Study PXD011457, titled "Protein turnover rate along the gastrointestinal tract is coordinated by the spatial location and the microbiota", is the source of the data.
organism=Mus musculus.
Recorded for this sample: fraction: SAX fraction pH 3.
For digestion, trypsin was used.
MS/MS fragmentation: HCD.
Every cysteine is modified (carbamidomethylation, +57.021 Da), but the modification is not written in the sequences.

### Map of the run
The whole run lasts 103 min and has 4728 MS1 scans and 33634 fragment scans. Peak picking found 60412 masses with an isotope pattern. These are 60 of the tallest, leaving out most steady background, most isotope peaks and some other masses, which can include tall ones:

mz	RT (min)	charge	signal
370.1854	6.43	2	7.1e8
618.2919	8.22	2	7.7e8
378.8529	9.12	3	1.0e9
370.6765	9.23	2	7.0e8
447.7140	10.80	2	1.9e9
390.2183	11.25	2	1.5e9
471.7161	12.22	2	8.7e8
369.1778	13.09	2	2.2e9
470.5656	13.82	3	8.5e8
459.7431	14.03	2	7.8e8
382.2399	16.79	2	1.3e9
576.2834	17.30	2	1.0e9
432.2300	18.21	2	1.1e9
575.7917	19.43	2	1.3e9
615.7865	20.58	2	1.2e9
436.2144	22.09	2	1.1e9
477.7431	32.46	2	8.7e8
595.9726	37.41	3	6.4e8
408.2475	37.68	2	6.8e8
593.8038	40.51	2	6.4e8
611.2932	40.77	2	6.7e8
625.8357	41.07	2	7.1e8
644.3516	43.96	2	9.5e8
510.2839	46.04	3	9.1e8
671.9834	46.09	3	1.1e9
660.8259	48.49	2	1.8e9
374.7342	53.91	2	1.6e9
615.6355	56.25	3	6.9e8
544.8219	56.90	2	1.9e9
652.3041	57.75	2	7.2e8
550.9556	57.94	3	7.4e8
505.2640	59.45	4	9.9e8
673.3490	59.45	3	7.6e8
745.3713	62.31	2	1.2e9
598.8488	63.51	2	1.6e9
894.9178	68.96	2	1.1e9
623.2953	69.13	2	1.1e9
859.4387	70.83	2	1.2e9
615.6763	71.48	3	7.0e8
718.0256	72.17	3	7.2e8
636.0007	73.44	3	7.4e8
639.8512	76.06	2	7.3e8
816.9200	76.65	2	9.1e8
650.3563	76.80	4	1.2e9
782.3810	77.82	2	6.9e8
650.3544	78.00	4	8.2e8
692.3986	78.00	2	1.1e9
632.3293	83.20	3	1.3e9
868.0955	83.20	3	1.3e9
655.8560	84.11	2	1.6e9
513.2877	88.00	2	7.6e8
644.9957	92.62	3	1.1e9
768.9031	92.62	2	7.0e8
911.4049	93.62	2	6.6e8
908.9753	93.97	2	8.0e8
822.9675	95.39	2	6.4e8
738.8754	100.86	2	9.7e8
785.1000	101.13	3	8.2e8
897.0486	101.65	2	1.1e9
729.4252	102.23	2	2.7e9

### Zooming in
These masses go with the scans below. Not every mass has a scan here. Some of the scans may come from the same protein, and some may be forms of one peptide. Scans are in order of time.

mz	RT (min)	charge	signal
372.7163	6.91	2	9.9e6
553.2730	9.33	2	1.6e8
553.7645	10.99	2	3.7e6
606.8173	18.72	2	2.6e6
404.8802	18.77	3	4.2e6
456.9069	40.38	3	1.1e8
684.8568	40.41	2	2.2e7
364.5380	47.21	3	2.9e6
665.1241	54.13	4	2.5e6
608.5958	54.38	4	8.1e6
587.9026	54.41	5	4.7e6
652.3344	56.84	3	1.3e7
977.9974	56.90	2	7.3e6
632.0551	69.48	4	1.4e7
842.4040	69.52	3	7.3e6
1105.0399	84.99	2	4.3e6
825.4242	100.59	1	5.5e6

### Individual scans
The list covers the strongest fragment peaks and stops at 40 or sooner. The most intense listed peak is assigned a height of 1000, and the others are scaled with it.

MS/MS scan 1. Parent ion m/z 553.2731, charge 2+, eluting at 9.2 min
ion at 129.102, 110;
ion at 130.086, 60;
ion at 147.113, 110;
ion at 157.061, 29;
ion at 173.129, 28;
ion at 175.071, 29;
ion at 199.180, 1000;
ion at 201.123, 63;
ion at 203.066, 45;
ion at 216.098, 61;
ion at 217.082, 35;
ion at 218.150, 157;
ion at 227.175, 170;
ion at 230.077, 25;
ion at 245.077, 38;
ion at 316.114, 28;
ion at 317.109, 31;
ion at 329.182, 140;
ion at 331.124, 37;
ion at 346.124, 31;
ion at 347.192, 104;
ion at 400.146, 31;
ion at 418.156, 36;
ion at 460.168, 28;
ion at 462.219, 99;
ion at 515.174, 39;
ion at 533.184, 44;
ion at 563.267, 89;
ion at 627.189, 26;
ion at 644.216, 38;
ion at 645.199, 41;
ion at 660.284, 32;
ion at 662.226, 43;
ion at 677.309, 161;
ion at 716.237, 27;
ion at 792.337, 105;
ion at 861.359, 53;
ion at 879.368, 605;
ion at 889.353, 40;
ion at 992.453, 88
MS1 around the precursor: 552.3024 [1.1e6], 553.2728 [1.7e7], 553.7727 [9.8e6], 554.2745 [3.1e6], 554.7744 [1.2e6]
First choice: LLSDNTDEAK, probability 99%
Protein: Tetraspanin-8 (Tspan8, Q8R3G9)
Matched peaks: y1-H2O at 129.102, y1-NH3 at 130.086, y1 at 147.113, internal SD-CO at 175.071, a2 at 199.180, y2-NH3 at 201.123, internal SD at 203.066, internal NT at 216.098, internal TD at 217.082, y2 at 218.150, b2 at 227.175, internal DN at 230.077, internal DE at 245.077, internal DEA at 316.114, internal SDN at 317.109, y3-H2O at 329.182, internal DNT at 331.124, internal TDE at 346.124, y3 at 347.192, internal SDNT at 418.156, internal NTDE at 460.168, y4 at 462.219, y5 at 563.267, y6-NH3 at 660.284, y6 at 677.309, y7 at 792.337, y8-H2O at 861.359, y8 at 879.368, y9 at 992.453

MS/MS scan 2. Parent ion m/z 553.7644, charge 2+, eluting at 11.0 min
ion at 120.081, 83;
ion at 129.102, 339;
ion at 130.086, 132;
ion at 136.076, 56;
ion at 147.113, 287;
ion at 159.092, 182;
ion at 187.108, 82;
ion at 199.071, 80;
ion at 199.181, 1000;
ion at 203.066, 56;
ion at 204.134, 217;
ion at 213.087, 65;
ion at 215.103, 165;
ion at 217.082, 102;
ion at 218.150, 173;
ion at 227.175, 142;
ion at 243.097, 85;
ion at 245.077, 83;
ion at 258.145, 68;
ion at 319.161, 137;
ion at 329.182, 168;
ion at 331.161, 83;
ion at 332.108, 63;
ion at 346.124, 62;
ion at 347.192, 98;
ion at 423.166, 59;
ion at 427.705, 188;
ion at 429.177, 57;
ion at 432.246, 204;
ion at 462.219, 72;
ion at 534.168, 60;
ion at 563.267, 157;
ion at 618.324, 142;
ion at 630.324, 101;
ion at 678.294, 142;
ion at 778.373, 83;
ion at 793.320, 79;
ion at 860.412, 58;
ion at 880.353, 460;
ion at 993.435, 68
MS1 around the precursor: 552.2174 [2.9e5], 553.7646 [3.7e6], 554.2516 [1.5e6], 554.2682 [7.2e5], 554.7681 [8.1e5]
Compared with scan 1, the neutral mass is about 0.98 Da heavier. Shared peaks include that scan's b2, y1, y2, y3, y4 and y5. Shifted by that mass: that scan's y6 to 678.294, y7 to 793.320, y8 to 880.353, y9 to 993.435.
First choice: LLSDN[+0.9840]TDEAK, probability 99%
Protein: Tetraspanin-8 (Tspan8, Q8R3G9)
Matched peaks: y1-H2O at 129.102, y1-NH3 at 130.086, y1 at 147.113, internal N[+0.9840]T-H2O at 199.071, a2 at 199.181, internal SD at 203.066, internal N[+0.9840]T at 217.082, y2 at 218.150, b2 at 227.175, internal DE at 245.077, y3-H2O at 329.182, internal DN[+0.9840]T at 332.108, internal TDE at 346.124, y3 at 347.192, y4 at 462.219, y5 at 563.267, y6 at 678.294, y7 at 793.320, y8 at 880.353, y9 at 993.435

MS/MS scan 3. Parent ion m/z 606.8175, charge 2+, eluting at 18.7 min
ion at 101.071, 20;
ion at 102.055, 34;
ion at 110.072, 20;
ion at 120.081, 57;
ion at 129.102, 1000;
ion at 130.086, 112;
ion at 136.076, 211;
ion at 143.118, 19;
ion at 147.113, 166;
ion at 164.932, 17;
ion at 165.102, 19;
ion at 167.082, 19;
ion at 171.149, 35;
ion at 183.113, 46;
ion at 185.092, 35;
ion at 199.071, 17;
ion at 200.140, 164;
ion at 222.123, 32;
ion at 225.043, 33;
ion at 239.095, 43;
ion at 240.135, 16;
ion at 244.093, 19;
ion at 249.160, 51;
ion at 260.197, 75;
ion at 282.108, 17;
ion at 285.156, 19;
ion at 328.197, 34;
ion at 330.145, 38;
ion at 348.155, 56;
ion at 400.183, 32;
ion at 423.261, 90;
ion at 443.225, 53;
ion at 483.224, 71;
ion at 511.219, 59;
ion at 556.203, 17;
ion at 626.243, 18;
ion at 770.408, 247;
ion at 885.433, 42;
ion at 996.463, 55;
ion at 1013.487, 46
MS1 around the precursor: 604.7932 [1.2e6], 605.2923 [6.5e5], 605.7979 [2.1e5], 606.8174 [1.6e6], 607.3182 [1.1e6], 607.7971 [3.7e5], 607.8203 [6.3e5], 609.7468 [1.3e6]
First choice: AKQDPSYYLK, probability 99%
Protein: RING-type E3 ubiquitin-protein ligase PPIL2 (Ppil2, Q9D787)
Matched peaks: Q immonium at 101.071, y1-H2O at 129.102, y1-NH3 at 130.086, Y immonium at 136.076, y1 at 147.113, internal PS-H2O at 167.082, b2-NH3 at 183.113, internal PS at 185.092, b2 at 200.140, internal QD at 244.093, y2 at 260.197, b3 at 328.197, internal PSY-H2O at 330.145, internal PSY at 348.155, y3 at 423.261, b4 at 443.225, internal PSYY at 511.219, y6 at 770.408, y7 at 885.433, y8-NH3 at 996.463, y8 at 1013.487

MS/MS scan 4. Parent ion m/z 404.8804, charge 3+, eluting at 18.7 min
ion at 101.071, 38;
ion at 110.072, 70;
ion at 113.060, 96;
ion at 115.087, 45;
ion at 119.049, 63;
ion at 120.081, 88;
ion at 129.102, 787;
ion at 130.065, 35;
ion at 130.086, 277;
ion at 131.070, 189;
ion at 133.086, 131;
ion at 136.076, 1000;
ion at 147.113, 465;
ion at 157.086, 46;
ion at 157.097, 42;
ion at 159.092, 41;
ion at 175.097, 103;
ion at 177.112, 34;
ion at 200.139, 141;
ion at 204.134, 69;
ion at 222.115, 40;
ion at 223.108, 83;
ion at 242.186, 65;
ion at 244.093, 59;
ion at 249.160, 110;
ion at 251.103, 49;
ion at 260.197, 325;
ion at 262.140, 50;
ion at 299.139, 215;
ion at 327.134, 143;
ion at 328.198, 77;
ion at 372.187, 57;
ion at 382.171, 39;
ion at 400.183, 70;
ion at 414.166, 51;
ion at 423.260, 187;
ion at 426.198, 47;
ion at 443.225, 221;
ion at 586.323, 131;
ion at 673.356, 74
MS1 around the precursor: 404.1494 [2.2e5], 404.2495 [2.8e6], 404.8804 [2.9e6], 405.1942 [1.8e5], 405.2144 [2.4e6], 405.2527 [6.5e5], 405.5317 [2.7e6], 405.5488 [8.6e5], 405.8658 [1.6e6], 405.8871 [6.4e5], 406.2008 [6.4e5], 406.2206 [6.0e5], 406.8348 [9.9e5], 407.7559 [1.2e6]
Same neutral mass as scan 3, at another charge and at about the same time. Recurring here: scan 3's b2, b3, b4, y1, y2 and y3.
First choice: AKQDPSYYLK, probability 99%
Protein: RING-type E3 ubiquitin-protein ligase PPIL2 (Ppil2, Q9D787)
Matched peaks: Q immonium at 101.071, y1-H2O at 129.102, y1-NH3 at 130.086, Y immonium at 136.076, y1 at 147.113, b2 at 200.139, b4²⁺ at 222.115, internal SY-CO at 223.108, y2-H2O at 242.186, internal QD at 244.093, internal SY at 251.103, y2 at 260.197, internal YY-CO at 299.139, internal YY at 327.134, b3 at 328.198, internal KQD at 372.187, internal SYY at 414.166, y3 at 423.260, b4-NH3 at 426.198, b4 at 443.225, y4 at 586.323, y5 at 673.356

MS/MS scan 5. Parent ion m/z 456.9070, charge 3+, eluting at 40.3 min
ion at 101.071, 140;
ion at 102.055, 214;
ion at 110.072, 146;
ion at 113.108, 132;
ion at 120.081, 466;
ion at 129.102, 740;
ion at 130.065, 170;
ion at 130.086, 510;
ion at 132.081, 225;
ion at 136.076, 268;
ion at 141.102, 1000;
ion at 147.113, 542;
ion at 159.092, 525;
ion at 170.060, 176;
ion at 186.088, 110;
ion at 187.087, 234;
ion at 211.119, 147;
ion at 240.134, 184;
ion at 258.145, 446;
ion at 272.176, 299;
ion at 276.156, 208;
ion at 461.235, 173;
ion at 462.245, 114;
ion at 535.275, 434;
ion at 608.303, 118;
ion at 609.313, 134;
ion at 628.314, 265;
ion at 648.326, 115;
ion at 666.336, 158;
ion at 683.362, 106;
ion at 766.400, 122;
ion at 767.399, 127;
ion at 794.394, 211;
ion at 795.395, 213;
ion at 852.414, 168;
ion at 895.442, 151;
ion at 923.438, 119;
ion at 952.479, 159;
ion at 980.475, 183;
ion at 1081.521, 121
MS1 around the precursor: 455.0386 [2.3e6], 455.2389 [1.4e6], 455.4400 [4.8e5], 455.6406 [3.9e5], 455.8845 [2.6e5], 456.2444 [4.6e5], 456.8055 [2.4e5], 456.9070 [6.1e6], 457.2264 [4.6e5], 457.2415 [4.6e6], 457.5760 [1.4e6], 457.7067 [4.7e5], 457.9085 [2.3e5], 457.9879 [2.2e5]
First choice: LWARYAFGQEK, probability 99%
Protein: NADH dehydrogenase [ubiquinone] 1 alpha subcomplex subunit 2 (Ndufa2, Q9CQ75)
Matched peaks: Q immonium at 101.071, E immonium at 102.055, F immonium at 120.081, y1-H2O at 129.102, y1-NH3 at 130.086, Y immonium at 136.076, y1 at 147.113, W immonium at 159.092, internal GQ at 186.088, y2-H2O at 258.145, a2 at 272.176, y2 at 276.156, y4 at 461.235, internal ARYA at 462.245, y9²⁺ at 535.275, y5 at 608.303, y10²⁺ at 628.314

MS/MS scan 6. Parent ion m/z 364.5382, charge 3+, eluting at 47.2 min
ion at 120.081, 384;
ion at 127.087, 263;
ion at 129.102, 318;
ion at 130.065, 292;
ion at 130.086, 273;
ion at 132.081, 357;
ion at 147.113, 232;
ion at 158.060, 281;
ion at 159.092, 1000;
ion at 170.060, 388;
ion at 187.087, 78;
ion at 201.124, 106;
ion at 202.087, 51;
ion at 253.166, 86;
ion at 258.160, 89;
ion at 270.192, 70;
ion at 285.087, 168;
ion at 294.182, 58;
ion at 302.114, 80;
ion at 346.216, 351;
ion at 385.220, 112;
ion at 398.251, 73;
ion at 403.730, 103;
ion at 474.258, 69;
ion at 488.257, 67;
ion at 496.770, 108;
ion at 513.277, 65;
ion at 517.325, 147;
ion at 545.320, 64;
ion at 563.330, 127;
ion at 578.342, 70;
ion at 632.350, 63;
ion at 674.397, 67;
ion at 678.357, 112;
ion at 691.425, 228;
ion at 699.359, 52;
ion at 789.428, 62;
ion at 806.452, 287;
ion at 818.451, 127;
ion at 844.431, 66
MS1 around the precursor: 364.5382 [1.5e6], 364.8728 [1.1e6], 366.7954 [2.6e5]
First choice: VWDLRQFK, probability 99%
Protein: Glutamate-rich WD repeat-containing protein 1 (Grwd1, Q810D6)
Matched peaks: F immonium at 120.081, y1-H2O at 129.102, y1-NH3 at 130.086, y1 at 147.113, W immonium at 159.092, a2 at 258.160, internal LR at 270.192, y2 at 294.182, internal WD at 302.114, y5²⁺ at 346.216, internal DLR at 385.220, internal LRQ at 398.251, y6²⁺ at 403.730, y7-NH3²⁺ at 488.257, y7²⁺ at 496.770, internal DLRQ at 513.277, internal LRQF at 545.320, y4 at 578.342, y5-NH3 at 674.397, y5 at 691.425, y6-NH3 at 789.428, y6 at 806.452

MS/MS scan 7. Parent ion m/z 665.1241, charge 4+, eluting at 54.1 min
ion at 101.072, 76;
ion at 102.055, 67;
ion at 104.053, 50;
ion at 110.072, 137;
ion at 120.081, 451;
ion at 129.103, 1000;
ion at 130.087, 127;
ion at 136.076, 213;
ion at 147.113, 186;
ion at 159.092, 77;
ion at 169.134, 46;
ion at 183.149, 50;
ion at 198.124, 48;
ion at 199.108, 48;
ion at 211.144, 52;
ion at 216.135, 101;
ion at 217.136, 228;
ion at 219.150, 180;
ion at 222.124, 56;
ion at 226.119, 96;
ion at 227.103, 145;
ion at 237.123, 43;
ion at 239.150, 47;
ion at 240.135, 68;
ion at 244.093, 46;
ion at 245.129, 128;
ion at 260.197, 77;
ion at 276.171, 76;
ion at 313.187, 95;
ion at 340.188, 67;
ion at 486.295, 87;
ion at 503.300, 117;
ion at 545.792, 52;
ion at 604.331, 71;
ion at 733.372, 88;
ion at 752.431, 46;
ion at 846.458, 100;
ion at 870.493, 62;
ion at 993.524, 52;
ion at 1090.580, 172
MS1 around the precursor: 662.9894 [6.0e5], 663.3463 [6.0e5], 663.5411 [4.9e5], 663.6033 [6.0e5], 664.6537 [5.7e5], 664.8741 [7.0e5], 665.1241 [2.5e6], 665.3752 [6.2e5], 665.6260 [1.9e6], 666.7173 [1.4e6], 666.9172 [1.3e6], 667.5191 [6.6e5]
First choice: VFKQPSKPEIVNKAPFLETDQLK isolated at M+1, probability 90%
Protein: CD166 antigen (Alcam, Q61490)
Matched peaks: Q immonium at 101.072, E immonium at 102.055, F immonium at 120.081, y1-H2O at 129.103, y1-NH3 at 130.087, y1 at 147.113, a2 at 219.150, y2 at 260.197, internal PSK at 313.187, internal PEI at 340.188, b4 at 503.300, y9²⁺ at 545.792, y5 at 604.331, y6 at 733.372, y7 at 846.458, y8 at 993.524, y9 at 1090.580

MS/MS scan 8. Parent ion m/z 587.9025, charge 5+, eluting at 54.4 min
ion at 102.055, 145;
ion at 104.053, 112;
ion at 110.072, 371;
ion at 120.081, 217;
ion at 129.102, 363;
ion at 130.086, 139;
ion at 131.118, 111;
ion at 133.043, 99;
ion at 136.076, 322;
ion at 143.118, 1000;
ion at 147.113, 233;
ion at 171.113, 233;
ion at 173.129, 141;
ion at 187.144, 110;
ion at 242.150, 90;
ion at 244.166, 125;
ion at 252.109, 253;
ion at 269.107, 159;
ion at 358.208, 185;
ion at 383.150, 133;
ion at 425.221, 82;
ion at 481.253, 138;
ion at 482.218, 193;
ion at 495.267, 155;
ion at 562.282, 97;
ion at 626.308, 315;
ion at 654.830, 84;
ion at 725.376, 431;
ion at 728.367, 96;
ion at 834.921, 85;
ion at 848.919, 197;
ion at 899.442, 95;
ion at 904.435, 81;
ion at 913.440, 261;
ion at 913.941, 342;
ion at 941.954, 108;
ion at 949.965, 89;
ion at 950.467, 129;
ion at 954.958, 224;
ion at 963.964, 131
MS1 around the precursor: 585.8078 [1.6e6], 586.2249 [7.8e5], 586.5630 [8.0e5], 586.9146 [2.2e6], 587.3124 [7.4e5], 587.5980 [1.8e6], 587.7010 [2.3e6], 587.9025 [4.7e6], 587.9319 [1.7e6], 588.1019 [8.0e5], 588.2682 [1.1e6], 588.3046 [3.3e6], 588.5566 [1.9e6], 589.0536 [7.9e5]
First choice: AVSTNQWHRRLEFPSGETIVMHNPK isolated at M+1, probability 90%
Protein: SEC23-interacting protein (Sec23ip, Q6NZC7)
Matched peaks: E immonium at 102.055, M immonium at 104.053, H immonium at 110.072, F immonium at 120.081, y1-H2O at 129.102, y1-NH3 at 130.086, a2 at 143.118, y1 at 147.113, b2 at 171.113, y2 at 244.166, internal HN at 252.109, internal MH at 269.107, y3 at 358.208, internal MHN at 383.150, internal VMHN at 482.218, y4 at 495.267, y5 at 626.308, y6 at 725.376

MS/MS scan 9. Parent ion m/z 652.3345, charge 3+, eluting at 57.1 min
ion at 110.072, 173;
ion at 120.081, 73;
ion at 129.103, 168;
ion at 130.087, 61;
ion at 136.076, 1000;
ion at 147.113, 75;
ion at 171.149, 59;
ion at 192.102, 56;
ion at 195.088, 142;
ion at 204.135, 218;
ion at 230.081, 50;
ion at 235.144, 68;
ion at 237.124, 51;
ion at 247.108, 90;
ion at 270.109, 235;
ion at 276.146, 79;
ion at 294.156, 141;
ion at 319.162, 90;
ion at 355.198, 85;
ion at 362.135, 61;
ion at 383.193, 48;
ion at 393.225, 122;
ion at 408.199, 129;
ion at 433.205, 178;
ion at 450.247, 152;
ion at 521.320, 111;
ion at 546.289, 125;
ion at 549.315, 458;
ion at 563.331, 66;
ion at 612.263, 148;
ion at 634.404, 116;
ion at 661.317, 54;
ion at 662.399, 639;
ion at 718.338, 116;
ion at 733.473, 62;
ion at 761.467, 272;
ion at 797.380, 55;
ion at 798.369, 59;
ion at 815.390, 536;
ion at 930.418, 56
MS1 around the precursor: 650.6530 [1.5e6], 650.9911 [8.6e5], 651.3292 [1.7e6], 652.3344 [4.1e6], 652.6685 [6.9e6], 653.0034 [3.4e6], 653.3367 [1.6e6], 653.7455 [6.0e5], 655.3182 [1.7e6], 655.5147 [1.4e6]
First choice: HGVVGVLVYTDPGDINDGK, probability 99%
Protein: Aminopeptidase NAALADL1 (Naaladl1, Q7M758)
Matched peaks: H immonium at 110.072, y1-H2O at 129.103, y1-NH3 at 130.087, Y immonium at 136.076, y1 at 147.113, b2 at 195.088, y2 at 204.135, internal DPG at 270.109, b3-H2O at 276.146, b3 at 294.156, y3 at 319.162, internal PGDI at 383.193, b4 at 393.225, y8²⁺ at 408.199, y4 at 433.205, b5 at 450.247, a6 at 521.320, y5 at 546.289, b6 at 549.315, internal PGDIND at 612.263, a7 at 634.404, y6 at 661.317, b7 at 662.399, y7 at 718.338, a8 at 733.473, b8 at 761.467, y8-H2O at 797.380, y8-NH3 at 798.369, y8 at 815.390, y9 at 930.418

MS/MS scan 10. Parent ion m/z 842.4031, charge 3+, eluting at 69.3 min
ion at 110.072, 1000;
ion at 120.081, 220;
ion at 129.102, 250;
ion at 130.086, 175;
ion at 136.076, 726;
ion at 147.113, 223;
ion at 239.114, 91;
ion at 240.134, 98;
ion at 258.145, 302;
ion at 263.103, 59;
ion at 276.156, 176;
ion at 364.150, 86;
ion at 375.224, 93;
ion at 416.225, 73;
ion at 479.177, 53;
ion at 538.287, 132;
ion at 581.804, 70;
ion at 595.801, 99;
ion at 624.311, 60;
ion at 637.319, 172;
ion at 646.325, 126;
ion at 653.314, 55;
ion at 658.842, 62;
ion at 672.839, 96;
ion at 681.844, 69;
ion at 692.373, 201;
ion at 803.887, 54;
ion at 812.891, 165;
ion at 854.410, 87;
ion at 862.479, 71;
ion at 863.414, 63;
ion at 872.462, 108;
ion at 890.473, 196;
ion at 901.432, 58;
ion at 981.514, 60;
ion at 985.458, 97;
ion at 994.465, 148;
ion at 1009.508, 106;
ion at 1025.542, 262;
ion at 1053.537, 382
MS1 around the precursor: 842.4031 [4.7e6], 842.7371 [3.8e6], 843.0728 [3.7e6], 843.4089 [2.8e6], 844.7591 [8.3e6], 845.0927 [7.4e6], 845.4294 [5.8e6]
First choice: TSARIYPTYHTAFDTFDYVEK, probability 99%
Protein: Aminopeptidase NAALADL1 (Naaladl1, Q7M758)
Matched peaks: H immonium at 110.072, F immonium at 120.081, y1-H2O at 129.102, y1-NH3 at 130.086, Y immonium at 136.076, y1 at 147.113, internal HT at 239.114, y2-H2O at 258.145, internal FD at 263.103, y2 at 276.156, internal FDT at 364.150, y3 at 375.224, b4 at 416.225, internal DTFD at 479.177, y4 at 538.287, b10²⁺ at 595.801, b11-H2O²⁺ at 637.319, b11²⁺ at 646.325, y5 at 653.314, b12-H2O²⁺ at 672.839, b12²⁺ at 681.844, b6 at 692.373, b14-H2O²⁺ at 803.887, b14²⁺ at 812.891, b15-H2O²⁺ at 854.410, a8 at 862.479, b15²⁺ at 863.414, b8-H2O at 872.462, b8 at 890.473, y7 at 901.432, b17-H2O²⁺ at 985.458, b17²⁺ at 994.465, a9 at 1025.542, b9 at 1053.537

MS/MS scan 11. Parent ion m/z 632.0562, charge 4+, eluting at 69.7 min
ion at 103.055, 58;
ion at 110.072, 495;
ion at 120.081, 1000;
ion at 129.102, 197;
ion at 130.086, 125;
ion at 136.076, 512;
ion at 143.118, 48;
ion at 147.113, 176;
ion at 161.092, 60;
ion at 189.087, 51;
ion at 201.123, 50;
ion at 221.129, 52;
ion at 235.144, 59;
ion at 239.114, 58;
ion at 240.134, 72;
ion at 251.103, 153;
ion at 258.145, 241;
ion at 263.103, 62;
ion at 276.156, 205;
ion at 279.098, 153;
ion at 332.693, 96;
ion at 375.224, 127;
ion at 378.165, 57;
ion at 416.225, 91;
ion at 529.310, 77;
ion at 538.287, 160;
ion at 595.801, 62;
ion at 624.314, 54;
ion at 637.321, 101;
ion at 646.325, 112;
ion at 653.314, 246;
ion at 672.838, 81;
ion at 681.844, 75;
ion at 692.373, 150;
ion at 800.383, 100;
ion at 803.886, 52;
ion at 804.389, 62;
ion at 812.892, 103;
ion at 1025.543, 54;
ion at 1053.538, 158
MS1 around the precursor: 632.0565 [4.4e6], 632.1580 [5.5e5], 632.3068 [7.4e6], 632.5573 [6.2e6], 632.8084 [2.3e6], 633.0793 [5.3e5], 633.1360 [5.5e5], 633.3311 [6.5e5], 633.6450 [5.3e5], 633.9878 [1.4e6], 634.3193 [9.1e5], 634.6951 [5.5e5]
The same neutral mass as scan 10, at another charge and at about the same time. The peaks in common include that scan's b11²⁺, b12²⁺, b14²⁺, y1, y2, y3, y4 and y5.
First choice: TSARIYPTYHTAFDTFDYVEK, probability 99%
Protein: Aminopeptidase NAALADL1 (Naaladl1, Q7M758)
Matched peaks: H immonium at 110.072, F immonium at 120.081, y1-H2O at 129.102, y1-NH3 at 130.086, Y immonium at 136.076, y1 at 147.113, a2 at 161.092, b2 at 189.087, internal HT at 239.114, internal DY-CO at 251.103, y2-H2O at 258.145, internal FD at 263.103, y2 at 276.156, internal DY at 279.098, y3 at 375.224, internal DYV at 378.165, b4 at 416.225, b5 at 529.310, y4 at 538.287, b10²⁺ at 595.801, b11-H2O²⁺ at 637.321, b11²⁺ at 646.325, y5 at 653.314, b12-H2O²⁺ at 672.838, b12²⁺ at 681.844, b6 at 692.373, y6 at 800.383, b14-H2O²⁺ at 803.886, b14-H2O²⁺ isotope at 804.389, b14²⁺ at 812.892, a9 at 1025.543, b9 at 1053.538

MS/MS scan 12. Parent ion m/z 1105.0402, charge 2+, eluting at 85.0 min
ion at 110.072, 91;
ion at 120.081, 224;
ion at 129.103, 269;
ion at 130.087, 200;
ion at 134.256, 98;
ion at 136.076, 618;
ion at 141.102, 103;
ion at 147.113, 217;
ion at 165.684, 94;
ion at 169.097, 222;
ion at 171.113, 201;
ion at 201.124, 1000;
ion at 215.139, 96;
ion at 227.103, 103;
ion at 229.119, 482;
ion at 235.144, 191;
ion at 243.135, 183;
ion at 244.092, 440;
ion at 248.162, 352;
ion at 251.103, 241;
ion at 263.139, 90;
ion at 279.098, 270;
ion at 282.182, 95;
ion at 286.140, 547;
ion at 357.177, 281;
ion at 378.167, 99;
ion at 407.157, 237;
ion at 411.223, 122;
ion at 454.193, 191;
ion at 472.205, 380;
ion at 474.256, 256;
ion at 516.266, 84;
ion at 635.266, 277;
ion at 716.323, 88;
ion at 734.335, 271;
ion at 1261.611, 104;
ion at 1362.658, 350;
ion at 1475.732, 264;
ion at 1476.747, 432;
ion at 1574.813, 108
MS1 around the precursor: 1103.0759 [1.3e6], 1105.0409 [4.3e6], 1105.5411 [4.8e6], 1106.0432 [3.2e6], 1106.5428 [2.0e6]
First choice: DLGADYVLTEEELRMPETK, probability 99%
Protein: Enoyl-[acyl-carrier-protein] reductase, mitochondrial (Mecr, Q9DCS3)
Matched peaks: y1-H2O at 129.103, y1-NH3 at 130.087, Y immonium at 136.076, y1 at 147.113, internal LG at 171.113, a2 at 201.124, internal LT at 215.139, internal PE at 227.103, b2 at 229.119, internal YV-CO at 235.144, internal EL at 243.135, internal GAD at 244.092, y2 at 248.162, internal DY-CO at 251.103, internal YV at 263.139, internal DY at 279.098, b3 at 286.140, b4 at 357.177, internal DYV at 378.167, internal GADY at 407.157, b5-H2O at 454.193, b5 at 472.205, y4 at 474.256, b6 at 635.266, b7-H2O at 716.323, b7 at 734.335, y10 at 1261.611, y11 at 1362.658, y12 at 1475.732, y12 isotope at 1476.747, y13 at 1574.813

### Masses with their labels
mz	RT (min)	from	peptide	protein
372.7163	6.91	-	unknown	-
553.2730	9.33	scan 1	LLSDNTDEAK	Tspan8
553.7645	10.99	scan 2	LLSDN[+0.9840]TDEAK	Tspan8
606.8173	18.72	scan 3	AKQDPSYYLK	Ppil2
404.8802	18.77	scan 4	AKQDPSYYLK	Ppil2
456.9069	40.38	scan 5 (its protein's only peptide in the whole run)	LWARYAFGQEK	Ndufa2 (rests on one peptide)
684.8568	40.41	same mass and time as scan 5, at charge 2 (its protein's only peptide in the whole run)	LWARYAFGQEK	Ndufa2 (rests on one peptide)
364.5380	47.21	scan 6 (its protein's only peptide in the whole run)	VWDLRQFK	Grwd1 (rests on one peptide)
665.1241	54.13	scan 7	VFKQPSKPEIVNKAPFLETDQLK isolated at M+1	Alcam
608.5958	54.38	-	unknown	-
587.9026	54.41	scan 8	AVSTNQWHRRLEFPSGETIVMHNPK isolated at M+1	Sec23ip
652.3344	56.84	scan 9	HGVVGVLVYTDPGDINDGK	Naaladl1
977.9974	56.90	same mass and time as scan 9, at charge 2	HGVVGVLVYTDPGDINDGK	Naaladl1
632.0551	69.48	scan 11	TSARIYPTYHTAFDTFDYVEK	Naaladl1
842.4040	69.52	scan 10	TSARIYPTYHTAFDTFDYVEK	Naaladl1
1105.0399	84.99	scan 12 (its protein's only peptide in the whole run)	DLGADYVLTEEELRMPETK	Mecr (rests on one peptide)
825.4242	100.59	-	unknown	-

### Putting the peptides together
- Scans 9, 10 and 11: 2 peptides of Aminopeptidase NAALADL1 (Naaladl1, Q7M758). These scans cover residues 213-231 and 541-561 of its 745 residues.